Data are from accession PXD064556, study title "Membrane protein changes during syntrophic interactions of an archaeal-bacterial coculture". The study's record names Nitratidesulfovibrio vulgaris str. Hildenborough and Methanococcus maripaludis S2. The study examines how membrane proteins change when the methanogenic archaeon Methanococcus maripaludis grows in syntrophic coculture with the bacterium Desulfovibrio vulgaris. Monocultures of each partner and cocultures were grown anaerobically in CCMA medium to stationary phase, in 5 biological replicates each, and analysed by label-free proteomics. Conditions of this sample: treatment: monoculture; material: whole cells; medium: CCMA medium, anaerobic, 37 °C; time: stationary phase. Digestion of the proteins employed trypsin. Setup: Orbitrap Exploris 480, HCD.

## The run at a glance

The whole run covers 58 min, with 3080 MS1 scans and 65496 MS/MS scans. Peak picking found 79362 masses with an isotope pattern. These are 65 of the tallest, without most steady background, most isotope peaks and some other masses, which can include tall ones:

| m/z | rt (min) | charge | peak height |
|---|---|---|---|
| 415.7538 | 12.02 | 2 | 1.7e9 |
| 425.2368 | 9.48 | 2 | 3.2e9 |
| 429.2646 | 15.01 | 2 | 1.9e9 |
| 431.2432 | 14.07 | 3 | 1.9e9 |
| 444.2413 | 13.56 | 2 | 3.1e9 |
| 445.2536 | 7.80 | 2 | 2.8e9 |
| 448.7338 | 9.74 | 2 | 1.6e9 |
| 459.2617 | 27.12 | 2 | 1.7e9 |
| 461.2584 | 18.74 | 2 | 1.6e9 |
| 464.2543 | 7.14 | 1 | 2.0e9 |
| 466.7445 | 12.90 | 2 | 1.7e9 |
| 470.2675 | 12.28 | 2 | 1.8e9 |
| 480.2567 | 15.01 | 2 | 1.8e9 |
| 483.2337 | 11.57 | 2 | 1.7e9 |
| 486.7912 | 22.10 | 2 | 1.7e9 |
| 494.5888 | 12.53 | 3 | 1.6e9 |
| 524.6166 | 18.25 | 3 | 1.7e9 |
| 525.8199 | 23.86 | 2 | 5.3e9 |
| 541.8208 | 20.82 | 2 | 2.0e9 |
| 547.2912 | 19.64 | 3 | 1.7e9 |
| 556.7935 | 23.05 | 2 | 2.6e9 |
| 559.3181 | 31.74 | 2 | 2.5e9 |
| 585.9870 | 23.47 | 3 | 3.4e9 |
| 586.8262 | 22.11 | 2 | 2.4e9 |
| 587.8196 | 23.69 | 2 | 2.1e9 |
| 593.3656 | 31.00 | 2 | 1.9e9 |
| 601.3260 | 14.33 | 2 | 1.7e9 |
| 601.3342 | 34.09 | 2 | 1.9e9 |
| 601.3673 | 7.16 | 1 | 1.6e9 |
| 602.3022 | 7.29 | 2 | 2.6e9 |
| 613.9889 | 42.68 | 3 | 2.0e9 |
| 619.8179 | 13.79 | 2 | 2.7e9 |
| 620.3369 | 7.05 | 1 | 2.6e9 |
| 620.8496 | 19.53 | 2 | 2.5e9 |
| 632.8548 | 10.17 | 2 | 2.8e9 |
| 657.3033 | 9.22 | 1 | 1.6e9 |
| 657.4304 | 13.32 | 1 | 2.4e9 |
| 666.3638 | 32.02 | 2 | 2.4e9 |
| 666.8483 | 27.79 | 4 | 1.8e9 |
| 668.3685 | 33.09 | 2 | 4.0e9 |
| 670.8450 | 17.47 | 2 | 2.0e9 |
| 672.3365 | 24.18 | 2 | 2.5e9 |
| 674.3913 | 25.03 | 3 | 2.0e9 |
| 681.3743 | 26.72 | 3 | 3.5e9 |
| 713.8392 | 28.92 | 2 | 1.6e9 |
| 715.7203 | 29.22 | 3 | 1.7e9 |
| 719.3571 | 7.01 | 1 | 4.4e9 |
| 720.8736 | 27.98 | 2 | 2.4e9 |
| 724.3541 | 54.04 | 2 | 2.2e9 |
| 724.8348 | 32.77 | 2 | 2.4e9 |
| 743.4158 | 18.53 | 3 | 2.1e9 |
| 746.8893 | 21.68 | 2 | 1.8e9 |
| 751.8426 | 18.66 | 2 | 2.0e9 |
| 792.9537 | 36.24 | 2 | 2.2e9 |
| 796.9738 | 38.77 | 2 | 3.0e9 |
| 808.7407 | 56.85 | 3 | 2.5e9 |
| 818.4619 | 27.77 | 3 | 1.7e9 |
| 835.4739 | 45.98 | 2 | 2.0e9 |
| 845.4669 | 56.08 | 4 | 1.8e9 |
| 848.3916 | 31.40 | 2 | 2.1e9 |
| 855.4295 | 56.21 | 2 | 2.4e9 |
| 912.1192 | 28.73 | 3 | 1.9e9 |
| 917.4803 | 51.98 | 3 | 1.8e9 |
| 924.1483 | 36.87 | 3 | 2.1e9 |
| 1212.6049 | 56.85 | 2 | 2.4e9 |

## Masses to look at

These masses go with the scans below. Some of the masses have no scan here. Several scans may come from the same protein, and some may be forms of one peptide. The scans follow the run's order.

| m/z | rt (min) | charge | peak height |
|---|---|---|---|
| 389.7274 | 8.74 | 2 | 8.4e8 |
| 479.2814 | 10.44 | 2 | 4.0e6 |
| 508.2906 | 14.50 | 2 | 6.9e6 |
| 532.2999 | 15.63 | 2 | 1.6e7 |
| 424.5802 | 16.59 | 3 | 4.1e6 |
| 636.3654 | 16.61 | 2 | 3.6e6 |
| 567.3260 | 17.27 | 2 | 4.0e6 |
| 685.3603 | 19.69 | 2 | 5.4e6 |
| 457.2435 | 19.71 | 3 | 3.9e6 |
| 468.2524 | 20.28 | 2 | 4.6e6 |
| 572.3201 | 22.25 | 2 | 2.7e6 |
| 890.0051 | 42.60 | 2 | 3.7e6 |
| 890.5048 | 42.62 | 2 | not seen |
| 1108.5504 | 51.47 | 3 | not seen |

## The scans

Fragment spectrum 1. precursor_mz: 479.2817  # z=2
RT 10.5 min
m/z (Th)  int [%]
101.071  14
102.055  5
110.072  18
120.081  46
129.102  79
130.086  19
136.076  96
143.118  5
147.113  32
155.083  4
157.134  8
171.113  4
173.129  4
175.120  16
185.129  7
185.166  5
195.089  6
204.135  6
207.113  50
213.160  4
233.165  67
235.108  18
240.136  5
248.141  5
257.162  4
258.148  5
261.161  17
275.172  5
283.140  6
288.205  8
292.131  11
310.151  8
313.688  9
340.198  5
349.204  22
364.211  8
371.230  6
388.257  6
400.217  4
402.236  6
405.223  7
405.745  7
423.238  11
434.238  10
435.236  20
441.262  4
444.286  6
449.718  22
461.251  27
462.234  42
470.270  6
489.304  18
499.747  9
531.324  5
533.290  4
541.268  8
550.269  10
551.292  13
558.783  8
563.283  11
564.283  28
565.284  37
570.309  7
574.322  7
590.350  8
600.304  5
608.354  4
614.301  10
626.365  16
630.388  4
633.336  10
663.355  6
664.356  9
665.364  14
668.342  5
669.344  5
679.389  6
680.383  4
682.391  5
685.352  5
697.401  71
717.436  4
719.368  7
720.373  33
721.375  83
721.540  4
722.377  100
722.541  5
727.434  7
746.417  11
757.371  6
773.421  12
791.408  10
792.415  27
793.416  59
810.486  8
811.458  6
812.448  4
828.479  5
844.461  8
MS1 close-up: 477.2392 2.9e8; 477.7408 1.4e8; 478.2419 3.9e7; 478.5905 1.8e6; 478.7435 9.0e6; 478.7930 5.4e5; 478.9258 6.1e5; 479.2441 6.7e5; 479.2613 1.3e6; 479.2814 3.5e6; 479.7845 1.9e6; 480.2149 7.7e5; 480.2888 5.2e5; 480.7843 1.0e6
Peptide: FIAHTIQK
Reliability: 99%
Assignments: 101.071 = imm Q; 110.072 = imm H; 120.081 = imm F; 129.102 = y1-H2O; 130.086 = y1-NH3; 147.113 = y1; 233.165 = a2; 257.162 = y2-H2O; 258.148 = y2-NH3; 261.161 = b2; 275.172 = y2; 310.151 = int AHT; 313.688 = y5²⁺; 340.198 = y6-H2O²⁺; 349.204 = y6²⁺; 371.230 = y3-NH3; 388.257 = y3; 405.745 = y7²⁺; 423.238 = int IAHT; 489.304 = y4; 570.309 = b5; 608.354 = y5-H2O; 626.365 = y5; 679.389 = y6-H2O; 697.401 = y6; 810.486 = y7

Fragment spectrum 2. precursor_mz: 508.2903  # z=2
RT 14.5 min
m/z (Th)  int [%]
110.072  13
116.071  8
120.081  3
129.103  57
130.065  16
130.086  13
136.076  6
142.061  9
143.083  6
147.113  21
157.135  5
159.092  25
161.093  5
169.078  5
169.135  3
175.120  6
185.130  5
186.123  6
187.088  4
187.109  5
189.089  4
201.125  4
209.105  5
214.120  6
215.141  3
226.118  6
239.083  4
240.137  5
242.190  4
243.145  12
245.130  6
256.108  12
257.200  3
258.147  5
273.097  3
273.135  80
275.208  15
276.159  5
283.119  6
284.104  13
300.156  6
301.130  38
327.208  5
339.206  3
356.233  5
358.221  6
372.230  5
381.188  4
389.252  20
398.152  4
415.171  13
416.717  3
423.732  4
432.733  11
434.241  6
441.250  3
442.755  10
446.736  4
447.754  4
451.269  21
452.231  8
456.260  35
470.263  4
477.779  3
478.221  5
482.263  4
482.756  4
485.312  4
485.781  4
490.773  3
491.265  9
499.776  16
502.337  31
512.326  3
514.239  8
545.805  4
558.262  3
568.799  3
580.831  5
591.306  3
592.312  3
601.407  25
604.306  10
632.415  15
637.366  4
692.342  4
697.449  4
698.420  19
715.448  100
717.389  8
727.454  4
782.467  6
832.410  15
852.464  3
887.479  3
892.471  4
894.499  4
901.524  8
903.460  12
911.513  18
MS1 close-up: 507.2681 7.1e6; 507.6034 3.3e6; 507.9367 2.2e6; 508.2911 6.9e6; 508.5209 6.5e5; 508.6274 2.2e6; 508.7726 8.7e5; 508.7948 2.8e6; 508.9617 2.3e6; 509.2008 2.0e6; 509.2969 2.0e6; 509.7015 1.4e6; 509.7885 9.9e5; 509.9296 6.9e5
Peptide: NWNVINKK
Reliability: 99%
Assignments: 129.103 = y1-H2O; 130.086 = y1-NH3; 147.113 = y1; 159.092 = imm W; 186.123 = int NV-CO; 214.120 = int NV; 243.145 = int NK; 257.200 = y2-H2O; 273.135 = a2; 275.208 = y2; 283.119 = b2-H2O; 284.104 = b2-NH3; 301.130 = b2; 358.221 = y6²⁺; 372.230 = y3-NH3; 389.252 = y3; 398.152 = b3-NH3; 415.171 = b3; 441.250 = int NVIN; 442.755 = y7-NH3²⁺; 451.269 = y7²⁺; 485.312 = y4-NH3; 499.776 = parent-NH3²⁺; 502.337 = y4; 514.239 = b4; 601.407 = y5; 698.420 = y6-NH3; 715.448 = y6; 901.524 = y7

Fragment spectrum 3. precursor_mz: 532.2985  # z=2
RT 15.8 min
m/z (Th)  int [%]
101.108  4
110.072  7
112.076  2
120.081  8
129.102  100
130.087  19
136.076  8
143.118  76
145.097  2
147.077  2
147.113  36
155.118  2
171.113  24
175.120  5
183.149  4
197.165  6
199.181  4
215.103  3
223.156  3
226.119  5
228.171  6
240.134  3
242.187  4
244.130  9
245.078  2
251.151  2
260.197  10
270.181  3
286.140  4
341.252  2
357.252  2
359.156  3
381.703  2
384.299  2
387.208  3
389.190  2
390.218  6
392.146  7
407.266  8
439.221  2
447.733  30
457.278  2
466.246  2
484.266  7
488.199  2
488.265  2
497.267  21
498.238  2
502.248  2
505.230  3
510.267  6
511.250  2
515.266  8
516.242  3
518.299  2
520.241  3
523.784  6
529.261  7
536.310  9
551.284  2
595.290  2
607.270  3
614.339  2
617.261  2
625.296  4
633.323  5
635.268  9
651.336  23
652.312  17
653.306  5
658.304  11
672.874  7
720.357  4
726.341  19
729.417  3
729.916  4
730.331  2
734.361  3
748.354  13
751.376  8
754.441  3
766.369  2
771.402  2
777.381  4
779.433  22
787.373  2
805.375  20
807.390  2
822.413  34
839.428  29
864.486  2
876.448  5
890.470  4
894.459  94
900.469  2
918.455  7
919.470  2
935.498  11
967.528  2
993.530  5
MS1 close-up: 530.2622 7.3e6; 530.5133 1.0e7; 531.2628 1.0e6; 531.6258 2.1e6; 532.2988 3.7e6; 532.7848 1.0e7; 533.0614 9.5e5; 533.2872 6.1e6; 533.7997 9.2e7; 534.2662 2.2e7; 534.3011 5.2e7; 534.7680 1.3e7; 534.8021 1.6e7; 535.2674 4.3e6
Peptide: KIAVGEFSGR
Reliability: 98%
Assignments: 101.108 = a1; 120.081 = imm F; 175.120 = y1; 242.187 = b2; 466.246 = y4; 523.784 = parent-NH3²⁺; 595.290 = y5; 652.312 = y6; 751.376 = y7; 822.413 = y8; 935.498 = y9

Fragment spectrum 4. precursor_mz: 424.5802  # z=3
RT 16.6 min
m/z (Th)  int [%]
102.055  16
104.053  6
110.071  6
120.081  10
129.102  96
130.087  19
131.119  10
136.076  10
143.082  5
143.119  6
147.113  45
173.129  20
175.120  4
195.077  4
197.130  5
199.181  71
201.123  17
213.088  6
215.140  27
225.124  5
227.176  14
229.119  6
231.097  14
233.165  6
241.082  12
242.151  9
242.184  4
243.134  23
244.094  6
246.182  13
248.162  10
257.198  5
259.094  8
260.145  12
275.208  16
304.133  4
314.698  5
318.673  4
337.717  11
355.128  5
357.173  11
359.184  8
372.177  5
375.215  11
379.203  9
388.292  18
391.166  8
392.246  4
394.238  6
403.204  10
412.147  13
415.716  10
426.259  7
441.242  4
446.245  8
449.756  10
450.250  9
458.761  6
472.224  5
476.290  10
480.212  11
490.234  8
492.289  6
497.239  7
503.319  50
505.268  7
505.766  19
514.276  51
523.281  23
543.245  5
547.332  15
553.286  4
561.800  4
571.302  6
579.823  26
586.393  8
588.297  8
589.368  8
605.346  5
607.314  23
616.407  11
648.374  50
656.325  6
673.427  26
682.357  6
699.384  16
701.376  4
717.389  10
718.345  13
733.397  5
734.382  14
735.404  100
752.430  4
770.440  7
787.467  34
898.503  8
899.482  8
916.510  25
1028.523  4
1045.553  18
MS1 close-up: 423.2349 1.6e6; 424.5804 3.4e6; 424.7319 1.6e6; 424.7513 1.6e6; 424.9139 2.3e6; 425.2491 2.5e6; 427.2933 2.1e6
Peptide: IIEENGIDLKK
Reliability: 99%
Assignments: 102.055 = imm E; 129.102 = y1-H2O; 130.087 = y1-NH3; 147.113 = y1; 199.181 = a2; 227.176 = b2; 257.198 = y2-H2O; 275.208 = y2; 372.177 = int IEE; 388.292 = y3; 394.238 = y7²⁺; 449.756 = y8-H2O²⁺; 450.250 = y8-NH3²⁺; 458.761 = y8²⁺; 503.319 = y4; 514.276 = y9-H2O²⁺; 523.281 = y9²⁺; 579.823 = y10²⁺; 616.407 = y5; 656.325 = b6; 673.427 = y6; 770.440 = y7-NH3; 787.467 = y7; 898.503 = y8-H2O; 899.482 = y8-NH3; 916.510 = y8; 1028.523 = y9-NH3; 1045.553 = y9
Looks chimeric with: ISTAMVVK, charge 2, m/z 424.75; its peaks: 201.123 = b2; 246.182 = y2; 476.290 = y4; 547.332 = y5; 648.374 = y6; 735.404 = y7

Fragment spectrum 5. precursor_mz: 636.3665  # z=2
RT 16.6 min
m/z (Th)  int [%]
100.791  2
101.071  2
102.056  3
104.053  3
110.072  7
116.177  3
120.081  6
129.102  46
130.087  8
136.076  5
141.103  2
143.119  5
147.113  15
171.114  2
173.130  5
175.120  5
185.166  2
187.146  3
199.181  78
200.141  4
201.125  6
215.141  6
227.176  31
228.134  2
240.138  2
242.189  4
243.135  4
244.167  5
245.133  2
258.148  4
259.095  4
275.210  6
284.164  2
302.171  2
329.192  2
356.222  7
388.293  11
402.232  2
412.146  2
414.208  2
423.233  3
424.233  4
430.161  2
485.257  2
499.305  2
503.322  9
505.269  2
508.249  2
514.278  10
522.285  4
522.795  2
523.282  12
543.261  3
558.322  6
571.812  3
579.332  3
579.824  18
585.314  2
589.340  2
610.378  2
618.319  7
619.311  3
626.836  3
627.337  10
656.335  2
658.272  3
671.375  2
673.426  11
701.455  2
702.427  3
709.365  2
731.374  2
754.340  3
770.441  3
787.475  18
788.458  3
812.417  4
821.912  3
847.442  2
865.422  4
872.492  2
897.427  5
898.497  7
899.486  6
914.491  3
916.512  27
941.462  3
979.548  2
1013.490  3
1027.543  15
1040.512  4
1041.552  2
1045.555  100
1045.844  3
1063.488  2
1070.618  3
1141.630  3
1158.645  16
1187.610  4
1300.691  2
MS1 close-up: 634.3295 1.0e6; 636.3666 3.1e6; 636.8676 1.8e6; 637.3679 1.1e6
The same neutral mass as scan 4, in a different charge state and at about the same time. The peaks in common include that scan's y3, y4, y6, y7, y8, y9, y9²⁺ and y10²⁺.
Peptide: IIEENGIDLKK
Reliability: 99%
Assignments: 102.056 = imm E; 129.102 = y1-H2O; 130.087 = y1-NH3; 143.119 = int GI-CO; 147.113 = y1; 171.114 = int GI; 199.181 = a2; 215.141 = int IE-CO; 227.176 = b2; 242.189 = int LK; 243.135 = int IE; 259.095 = int EE; 275.210 = y2; 356.222 = b3; 388.293 = y3; 430.161 = int EENG; 485.257 = b4; 503.322 = y4; 514.278 = y9-H2O²⁺; 523.282 = y9²⁺; 579.824 = y10²⁺; 656.335 = b6; 673.426 = y6; 770.441 = y7-NH3; 787.475 = y7; 898.497 = y8-H2O; 899.486 = y8-NH3; 916.512 = y8; 1027.543 = y9-H2O; 1045.555 = y9; 1141.630 = y10-NH3; 1158.645 = y10

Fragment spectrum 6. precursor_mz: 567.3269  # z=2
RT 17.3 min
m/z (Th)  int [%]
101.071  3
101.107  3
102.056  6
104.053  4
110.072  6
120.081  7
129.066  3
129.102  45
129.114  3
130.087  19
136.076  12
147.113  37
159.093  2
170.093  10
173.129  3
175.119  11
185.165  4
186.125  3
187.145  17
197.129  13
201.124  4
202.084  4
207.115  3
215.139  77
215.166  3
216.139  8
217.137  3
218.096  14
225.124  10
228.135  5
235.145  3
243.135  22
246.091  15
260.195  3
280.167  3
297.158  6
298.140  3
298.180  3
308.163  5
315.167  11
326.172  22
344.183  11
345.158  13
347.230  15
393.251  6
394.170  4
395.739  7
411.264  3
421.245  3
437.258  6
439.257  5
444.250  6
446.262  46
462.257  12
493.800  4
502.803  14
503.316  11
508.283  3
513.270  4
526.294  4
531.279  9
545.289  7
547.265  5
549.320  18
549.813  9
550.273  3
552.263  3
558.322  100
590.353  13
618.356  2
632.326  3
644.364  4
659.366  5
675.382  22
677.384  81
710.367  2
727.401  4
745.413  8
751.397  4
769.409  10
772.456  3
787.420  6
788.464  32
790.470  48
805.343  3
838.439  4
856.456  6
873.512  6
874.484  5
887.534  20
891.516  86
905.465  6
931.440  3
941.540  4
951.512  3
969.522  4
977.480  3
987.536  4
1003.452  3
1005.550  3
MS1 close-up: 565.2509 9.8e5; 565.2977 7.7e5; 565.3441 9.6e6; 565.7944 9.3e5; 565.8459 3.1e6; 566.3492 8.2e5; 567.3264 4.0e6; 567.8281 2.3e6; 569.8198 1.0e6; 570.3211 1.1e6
Peptide: ELTLSKDSLK
Reliability: 99%
Assignments: 101.107 = imm K; 102.056 = a1; 129.102 = y1-H2O; 130.087 = y1-NH3; 147.113 = y1; 173.129 = int LS-CO; 201.124 = int LS; 215.139 = a2; 225.124 = b2-H2O; 243.135 = b2; 260.195 = y2; 326.172 = b3-H2O; 344.183 = b3; 347.230 = y3; 395.739 = y7²⁺; 437.258 = y8-H2O²⁺; 439.257 = b4-H2O; 444.250 = y4-H2O; 446.262 = y8²⁺; 462.257 = y4; 493.800 = y9-H2O²⁺; 502.803 = y9²⁺; 558.322 = parent-H2O²⁺; 590.353 = y5; 677.384 = y6; 769.409 = b7-H2O; 772.456 = y7-H2O; 787.420 = b7; 790.470 = y7; 873.512 = y8-H2O; 874.484 = y8-NH3; 891.516 = y8; 969.522 = b9-H2O; 987.536 = b9

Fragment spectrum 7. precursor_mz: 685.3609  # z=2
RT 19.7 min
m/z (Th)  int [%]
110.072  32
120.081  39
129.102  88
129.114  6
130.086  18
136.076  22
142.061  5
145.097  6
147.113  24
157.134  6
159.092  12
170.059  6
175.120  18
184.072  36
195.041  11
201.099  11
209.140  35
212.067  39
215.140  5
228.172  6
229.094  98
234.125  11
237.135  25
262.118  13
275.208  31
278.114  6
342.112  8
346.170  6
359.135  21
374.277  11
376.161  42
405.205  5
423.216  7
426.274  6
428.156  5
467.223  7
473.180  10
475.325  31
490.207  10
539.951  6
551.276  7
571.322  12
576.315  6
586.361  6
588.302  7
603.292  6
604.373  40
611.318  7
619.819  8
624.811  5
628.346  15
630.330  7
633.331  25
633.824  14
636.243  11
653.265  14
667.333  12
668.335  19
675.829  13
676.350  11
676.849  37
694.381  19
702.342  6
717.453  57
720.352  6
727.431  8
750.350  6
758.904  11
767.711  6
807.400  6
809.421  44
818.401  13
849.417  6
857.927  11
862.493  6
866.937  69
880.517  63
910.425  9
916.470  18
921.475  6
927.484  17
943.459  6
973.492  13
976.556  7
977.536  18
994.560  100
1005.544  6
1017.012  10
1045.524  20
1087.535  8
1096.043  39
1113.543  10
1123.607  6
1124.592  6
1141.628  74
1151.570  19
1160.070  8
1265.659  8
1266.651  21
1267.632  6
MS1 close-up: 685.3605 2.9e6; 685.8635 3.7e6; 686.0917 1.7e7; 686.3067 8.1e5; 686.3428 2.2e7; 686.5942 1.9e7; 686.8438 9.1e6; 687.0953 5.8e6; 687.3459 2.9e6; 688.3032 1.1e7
Peptide: NNFNYIETVKK
Reliability: 85%
Other contenders: NNFNYLETVKK (15%)
Assignments (best match): 120.081 = imm F; 129.102 = y1-H2O; 130.086 = y1-NH3; 136.076 = imm Y; 147.113 = y1; 201.099 = a2; 212.067 = b2-NH3; 228.172 = int VK; 229.094 = b2; 234.125 = int NF-CO; 262.118 = int NF; 275.208 = y2; 278.114 = int NY; 359.135 = b3-NH3; 374.277 = y3; 376.161 = b3; 473.180 = b4-NH3; 475.325 = y4; 490.207 = b4; 571.322 = y9²⁺; 586.361 = y5-H2O; 604.373 = y5; 619.819 = y10-NH3²⁺; 628.346 = y10²⁺; 636.243 = b5-NH3; 653.265 = b5; 676.350 = parent-H2O²⁺; 676.849 = parent-NH3²⁺; 717.453 = y6; 880.517 = y7; 976.556 = y8-H2O; 977.536 = y8-NH3; 994.560 = y8; 1123.607 = y9-H2O; 1124.592 = y9-NH3; 1141.628 = y9
Looks chimeric with: HVWQTGSNVDTEKGRLDITHYER, charge 4, m/z 686.09; its peaks: 175.120 = y1; 237.135 = b2; 423.216 = b3; 467.223 = y3; 551.276 = b4; 910.425 = b8

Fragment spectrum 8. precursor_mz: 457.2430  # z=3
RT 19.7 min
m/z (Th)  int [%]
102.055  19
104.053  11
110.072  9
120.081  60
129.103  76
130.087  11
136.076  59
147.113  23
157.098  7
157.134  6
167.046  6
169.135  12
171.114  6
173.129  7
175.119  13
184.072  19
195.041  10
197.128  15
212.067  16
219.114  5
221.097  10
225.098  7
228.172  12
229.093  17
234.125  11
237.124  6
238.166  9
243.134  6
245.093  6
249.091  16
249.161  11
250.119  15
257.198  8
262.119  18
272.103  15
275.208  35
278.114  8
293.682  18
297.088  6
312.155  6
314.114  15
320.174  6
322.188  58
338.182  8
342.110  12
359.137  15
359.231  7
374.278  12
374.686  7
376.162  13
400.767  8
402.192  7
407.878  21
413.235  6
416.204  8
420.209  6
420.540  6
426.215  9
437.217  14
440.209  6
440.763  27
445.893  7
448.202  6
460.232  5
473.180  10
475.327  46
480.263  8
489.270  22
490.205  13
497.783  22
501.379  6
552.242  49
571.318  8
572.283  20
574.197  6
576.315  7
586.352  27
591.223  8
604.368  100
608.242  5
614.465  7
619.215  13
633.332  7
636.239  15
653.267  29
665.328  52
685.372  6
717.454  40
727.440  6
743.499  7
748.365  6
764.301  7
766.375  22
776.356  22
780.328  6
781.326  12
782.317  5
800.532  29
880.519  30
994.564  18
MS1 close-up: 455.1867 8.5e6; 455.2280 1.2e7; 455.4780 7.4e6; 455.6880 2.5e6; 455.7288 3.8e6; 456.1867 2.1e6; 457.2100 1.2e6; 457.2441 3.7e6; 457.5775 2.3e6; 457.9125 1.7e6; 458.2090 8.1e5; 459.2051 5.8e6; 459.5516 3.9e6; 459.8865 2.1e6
The same neutral mass as scan 7, at another charge and at about the same time. Shared peaks include that scan's y2, y3, y4, y5, y6, y7, y8 and y9²⁺.
Peptide: NNFNYIETVKK
Reliability: 85%
Other contenders: NNFNYLETVKK (15%)
Assignments (best match): 102.055 = imm E; 120.081 = imm F; 129.103 = y1-H2O; 130.087 = y1-NH3; 136.076 = imm Y; 147.113 = y1; 212.067 = b2-NH3; 228.172 = int VK; 229.093 = b2; 234.125 = int NF-CO; 238.166 = y4²⁺; 243.134 = int IE; 250.119 = int NY-CO; 257.198 = y2-H2O; 262.119 = int NF; 275.208 = y2; 278.114 = int NY; 293.682 = y5-H2O²⁺; 359.137 = b3-NH3; 359.231 = y6²⁺; 374.278 = y3; 376.162 = b3; 440.763 = y7²⁺; 473.180 = b4-NH3; 475.327 = y4; 489.270 = y8-NH3²⁺; 490.205 = b4; 497.783 = y8²⁺; 571.318 = y9²⁺; 586.352 = y5-H2O; 604.368 = y5; 636.239 = b5-NH3; 653.267 = b5; 717.454 = y6; 880.519 = y7; 994.564 = y8

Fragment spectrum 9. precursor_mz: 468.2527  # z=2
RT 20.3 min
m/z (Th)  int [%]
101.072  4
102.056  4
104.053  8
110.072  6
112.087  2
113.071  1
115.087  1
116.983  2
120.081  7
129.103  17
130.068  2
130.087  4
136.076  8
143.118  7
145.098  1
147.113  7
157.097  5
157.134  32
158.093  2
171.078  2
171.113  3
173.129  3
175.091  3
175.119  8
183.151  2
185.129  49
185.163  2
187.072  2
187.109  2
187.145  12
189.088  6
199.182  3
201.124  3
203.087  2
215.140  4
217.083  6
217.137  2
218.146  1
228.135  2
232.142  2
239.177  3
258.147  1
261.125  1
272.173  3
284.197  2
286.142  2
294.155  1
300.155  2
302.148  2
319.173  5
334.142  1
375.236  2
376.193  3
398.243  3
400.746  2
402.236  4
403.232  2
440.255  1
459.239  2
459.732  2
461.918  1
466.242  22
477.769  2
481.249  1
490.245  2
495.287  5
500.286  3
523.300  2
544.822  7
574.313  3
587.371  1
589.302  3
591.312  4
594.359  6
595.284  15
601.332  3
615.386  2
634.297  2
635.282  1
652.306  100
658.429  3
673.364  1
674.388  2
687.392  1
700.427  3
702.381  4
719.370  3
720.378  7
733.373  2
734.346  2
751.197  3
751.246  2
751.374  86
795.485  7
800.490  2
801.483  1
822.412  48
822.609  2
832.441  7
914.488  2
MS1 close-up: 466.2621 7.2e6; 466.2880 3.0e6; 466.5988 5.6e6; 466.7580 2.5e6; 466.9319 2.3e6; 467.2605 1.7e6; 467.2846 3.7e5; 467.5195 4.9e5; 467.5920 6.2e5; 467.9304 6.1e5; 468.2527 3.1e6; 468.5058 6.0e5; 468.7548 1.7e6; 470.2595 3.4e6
Compared with scan 3, the neutral mass is about 128.09 Da lighter. Recurring here: that scan's y1, y4, y5, y6, y7 and y8.
Peptide: IAVGEFSGR
Reliability: 99%
Assignments: 102.056 = imm E; 112.087 = imm R-NH3; 120.081 = imm F; 129.103 = int VG-CO; 143.118 = int AV-CO; 157.097 = int VG; 157.134 = a2; 158.093 = y1-NH3; 171.113 = int AV; 175.119 = y1; 185.129 = b2; 187.072 = int GE; 228.135 = int AVG; 232.142 = y2; 284.197 = b3; 286.142 = int VGE; 302.148 = y3-NH3; 319.173 = y3; 334.142 = int GEF; 376.193 = y7²⁺; 466.242 = y4; 595.284 = y5; 634.297 = y6-H2O; 635.282 = y6-NH3; 652.306 = y6; 734.346 = y7-NH3; 751.374 = y7; 822.412 = y8

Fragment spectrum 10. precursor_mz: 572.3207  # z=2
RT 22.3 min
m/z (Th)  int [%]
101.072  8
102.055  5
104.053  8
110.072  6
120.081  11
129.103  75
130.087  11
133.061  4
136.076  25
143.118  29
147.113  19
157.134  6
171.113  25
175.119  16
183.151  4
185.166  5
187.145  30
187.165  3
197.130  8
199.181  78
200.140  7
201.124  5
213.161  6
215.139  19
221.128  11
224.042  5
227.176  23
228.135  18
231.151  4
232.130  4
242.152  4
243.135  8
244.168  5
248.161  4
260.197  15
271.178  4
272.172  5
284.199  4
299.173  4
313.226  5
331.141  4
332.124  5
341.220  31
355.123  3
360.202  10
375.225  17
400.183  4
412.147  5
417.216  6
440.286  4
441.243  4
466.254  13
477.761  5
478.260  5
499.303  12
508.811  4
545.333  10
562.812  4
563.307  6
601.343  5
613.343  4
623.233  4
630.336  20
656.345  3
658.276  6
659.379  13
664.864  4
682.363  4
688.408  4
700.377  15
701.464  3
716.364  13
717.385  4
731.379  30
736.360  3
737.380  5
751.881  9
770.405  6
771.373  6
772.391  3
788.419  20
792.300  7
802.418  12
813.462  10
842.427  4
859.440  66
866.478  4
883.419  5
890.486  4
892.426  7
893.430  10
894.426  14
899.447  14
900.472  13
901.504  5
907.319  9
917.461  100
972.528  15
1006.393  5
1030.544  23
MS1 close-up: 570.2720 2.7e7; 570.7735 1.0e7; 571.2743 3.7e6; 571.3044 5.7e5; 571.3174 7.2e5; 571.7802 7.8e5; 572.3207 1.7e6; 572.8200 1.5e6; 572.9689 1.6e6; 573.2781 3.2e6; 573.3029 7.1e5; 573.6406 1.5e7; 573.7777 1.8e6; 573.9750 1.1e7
Relative to scan 5, the neutral mass is about 128.09 Da lighter. Recurring here: scan 5's b2 and y1. Shifted by that mass: that scan's y3 to 260.197 (y2 here), y4 to 375.225 (y3 here), y6 to 545.333 (y5 here), y7 to 659.379 (y6 here), y8 to 788.419 (y7 here).
Peptide: IIEENGIDLK
Reliability: 99%
Assignments: 102.055 = imm E; 129.103 = y1-H2O; 130.087 = y1-NH3; 147.113 = y1; 199.181 = a2; 227.176 = b2; 260.197 = y2; 375.225 = y3; 400.183 = int NGID; 545.333 = y5; 659.379 = y6; 770.405 = y7-H2O; 788.419 = y7; 899.447 = y8-H2O; 917.461 = y8; 1030.544 = y9

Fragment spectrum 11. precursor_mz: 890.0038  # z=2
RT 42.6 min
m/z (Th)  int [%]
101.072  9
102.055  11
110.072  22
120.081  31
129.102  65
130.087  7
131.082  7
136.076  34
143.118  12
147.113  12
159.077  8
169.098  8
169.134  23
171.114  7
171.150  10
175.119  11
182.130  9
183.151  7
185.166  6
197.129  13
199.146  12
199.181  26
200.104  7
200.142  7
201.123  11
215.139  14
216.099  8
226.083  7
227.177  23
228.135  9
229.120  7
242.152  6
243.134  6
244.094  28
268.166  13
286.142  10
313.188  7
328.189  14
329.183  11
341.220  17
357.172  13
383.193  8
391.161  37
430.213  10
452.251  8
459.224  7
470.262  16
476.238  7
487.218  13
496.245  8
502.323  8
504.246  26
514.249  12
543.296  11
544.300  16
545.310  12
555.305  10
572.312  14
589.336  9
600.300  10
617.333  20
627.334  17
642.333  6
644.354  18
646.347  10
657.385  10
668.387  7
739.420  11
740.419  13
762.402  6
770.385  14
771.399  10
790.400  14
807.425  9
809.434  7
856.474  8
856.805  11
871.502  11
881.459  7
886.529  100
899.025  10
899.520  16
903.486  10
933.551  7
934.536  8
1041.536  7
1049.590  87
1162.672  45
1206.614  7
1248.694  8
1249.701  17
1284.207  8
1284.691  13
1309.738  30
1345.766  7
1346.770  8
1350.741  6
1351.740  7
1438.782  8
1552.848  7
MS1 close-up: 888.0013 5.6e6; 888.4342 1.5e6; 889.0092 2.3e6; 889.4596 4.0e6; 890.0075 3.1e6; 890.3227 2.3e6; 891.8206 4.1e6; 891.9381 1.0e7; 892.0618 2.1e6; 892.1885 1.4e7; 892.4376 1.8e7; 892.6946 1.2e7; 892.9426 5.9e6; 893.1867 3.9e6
Peptide: ILNEFIYPSSIEILK
Reliability: 99%
Assignments: 102.055 = imm E; 120.081 = imm F; 129.102 = y1-H2O; 130.087 = y1-NH3; 136.076 = imm Y; 147.113 = y1; 199.181 = a2; 227.177 = b2; 341.220 = b3; 391.161 = int NEF; 452.251 = b4-H2O; 470.262 = b4; 502.323 = y4; 504.246 = int LNEF; 514.249 = int PSSIE; 589.336 = a5; 600.300 = b5-NH3; 617.333 = b5; 627.334 = int PSSIEI; 886.529 = y8; 1049.590 = y9; 1162.672 = y10; 1309.738 = y11; 1438.782 = y12; 1552.848 = y13

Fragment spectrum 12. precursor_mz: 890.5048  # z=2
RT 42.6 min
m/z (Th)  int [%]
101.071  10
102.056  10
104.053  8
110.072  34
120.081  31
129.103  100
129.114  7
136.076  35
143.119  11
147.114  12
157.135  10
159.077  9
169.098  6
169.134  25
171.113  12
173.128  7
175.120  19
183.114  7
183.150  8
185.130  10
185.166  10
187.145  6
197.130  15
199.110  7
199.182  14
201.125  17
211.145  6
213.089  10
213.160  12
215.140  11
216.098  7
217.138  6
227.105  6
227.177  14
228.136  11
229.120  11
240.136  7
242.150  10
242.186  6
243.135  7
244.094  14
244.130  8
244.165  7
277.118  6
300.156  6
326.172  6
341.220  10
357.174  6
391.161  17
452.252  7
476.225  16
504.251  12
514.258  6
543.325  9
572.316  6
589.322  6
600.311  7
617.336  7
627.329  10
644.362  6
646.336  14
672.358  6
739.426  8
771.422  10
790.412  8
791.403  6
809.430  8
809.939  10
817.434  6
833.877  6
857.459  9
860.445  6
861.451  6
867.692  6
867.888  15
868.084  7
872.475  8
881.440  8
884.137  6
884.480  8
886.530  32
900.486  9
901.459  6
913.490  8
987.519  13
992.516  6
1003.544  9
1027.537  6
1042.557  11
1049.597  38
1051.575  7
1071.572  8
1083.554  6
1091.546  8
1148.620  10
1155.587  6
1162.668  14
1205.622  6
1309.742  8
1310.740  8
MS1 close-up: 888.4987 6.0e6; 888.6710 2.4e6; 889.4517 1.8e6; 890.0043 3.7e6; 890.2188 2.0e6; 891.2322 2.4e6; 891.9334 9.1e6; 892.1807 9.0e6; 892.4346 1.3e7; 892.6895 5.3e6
Peptide: ILNEFIYPSSIEILK with an M+1 precursor
Reliability: 99%
Assignments: 102.056 = imm E; 120.081 = imm F; 129.103 = y1-H2O; 136.076 = imm Y; 147.114 = y1; 199.182 = a2; 227.177 = b2; 242.186 = y2-H2O; 341.220 = b3; 391.161 = int NEF; 452.252 = b4-H2O; 504.251 = int LNEF; 514.258 = int PSSIE; 600.311 = b5-NH3; 617.336 = b5; 886.530 = y8; 1049.597 = y9; 1162.668 = y10; 1309.742 = y11; 1310.740 = y11+i

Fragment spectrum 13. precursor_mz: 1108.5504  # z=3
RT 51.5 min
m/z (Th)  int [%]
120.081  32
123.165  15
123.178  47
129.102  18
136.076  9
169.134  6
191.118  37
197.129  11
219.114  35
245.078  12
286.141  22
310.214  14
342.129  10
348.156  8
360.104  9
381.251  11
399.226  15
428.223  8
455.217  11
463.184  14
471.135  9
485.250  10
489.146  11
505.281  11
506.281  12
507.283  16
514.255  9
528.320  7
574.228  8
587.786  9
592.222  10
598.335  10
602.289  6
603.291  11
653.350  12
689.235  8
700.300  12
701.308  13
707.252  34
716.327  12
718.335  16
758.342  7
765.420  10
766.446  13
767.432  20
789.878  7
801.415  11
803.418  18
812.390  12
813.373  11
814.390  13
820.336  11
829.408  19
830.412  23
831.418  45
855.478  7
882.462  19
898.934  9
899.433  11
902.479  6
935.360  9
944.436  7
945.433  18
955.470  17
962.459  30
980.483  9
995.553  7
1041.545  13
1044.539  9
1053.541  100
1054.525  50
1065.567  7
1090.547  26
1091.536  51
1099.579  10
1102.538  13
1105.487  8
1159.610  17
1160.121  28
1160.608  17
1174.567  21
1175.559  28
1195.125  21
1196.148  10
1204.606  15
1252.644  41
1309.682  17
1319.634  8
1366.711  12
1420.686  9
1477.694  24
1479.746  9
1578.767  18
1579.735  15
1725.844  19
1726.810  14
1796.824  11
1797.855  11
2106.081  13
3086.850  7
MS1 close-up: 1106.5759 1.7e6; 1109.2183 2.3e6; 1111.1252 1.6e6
Peptide: AFEDEDIDAVLPVLAFTGTDYGEKEIFYR
Reliability: 90%
Assignments: 120.081 = imm F; 136.076 = imm Y; 191.118 = a2; 219.114 = b2; 286.141 = int DAV; 310.214 = int VLP; 348.156 = b3; 360.104 = int DED; 381.251 = int AVLP; 399.226 = int IDAV; 463.184 = b4; 485.250 = y3; 489.146 = int EDED; 528.320 = int PVLAF; 592.222 = b5; 598.335 = y4; 689.235 = b6-H2O; 707.252 = b6; 789.878 = y13²⁺; 820.336 = b7; 855.478 = y6; 898.934 = y15²⁺; 899.433 = y15²⁺+i; 935.360 = b8; 955.470 = y16²⁺; 1041.545 = y8; 1044.539 = y18-H2O²⁺; 1053.541 = y18²⁺; 1102.538 = parent-H2O³⁺; 1105.487 = b10; 1159.610 = y20²⁺; 1160.121 = y20²⁺+i; 1195.125 = y21²⁺; 1204.606 = y9; 1252.644 = y22²⁺; 1319.634 = y10; 1366.711 = y24²⁺; 1420.686 = y11; 1477.694 = y12; 1479.746 = y26-H2O²⁺; 1578.767 = y13; 1725.844 = y14; 1796.824 = y15; 2106.081 = y18

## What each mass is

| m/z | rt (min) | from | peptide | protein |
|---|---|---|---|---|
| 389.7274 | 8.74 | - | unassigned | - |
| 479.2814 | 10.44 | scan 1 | FIAHTIQK | Uncharacterized protein (Q6M105) |
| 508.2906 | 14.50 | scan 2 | NWNVINKK | Uncharacterized protein (Q6M105) |
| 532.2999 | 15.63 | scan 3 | KIAVGEFSGR | Uncharacterized protein (Q6M105) |
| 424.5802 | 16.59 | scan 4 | IIEENGIDLKK | Uncharacterized protein (Q6M105) |
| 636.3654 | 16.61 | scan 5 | IIEENGIDLKK | Uncharacterized protein (Q6M105) |
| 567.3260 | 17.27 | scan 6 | ELTLSKDSLK | Uncharacterized protein (Q6M105) |
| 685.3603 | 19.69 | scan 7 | NNFNYIETVKK | Uncharacterized protein (Q6M105) |
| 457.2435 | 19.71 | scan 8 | NNFNYIETVKK | Uncharacterized protein (Q6M105) |
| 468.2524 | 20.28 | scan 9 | IAVGEFSGR | Uncharacterized protein (Q6M105) |
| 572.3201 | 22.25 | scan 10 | IIEENGIDLK | Uncharacterized protein (Q6M105) |
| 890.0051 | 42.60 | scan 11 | ILNEFIYPSSIEILK | Uncharacterized protein (Q6M105) |
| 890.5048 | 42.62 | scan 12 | ILNEFIYPSSIEILK with an M+1 precursor | Uncharacterized protein (Q6M105) |
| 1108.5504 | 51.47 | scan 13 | AFEDEDIDAVLPVLAFTGTDYGEKEIFYR | Uncharacterized protein (Q6M105) |

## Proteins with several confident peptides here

- Scans 1, 2, 3, 4, 5, 6, 7, 8, 9, 10, 11, 12 and 13: 10 peptides of Uncharacterized protein (MMP0113, Q6M105). These scans cover residues 11-40, 49-85, 114-121, 238-252 and 257-267 of its 269 residues.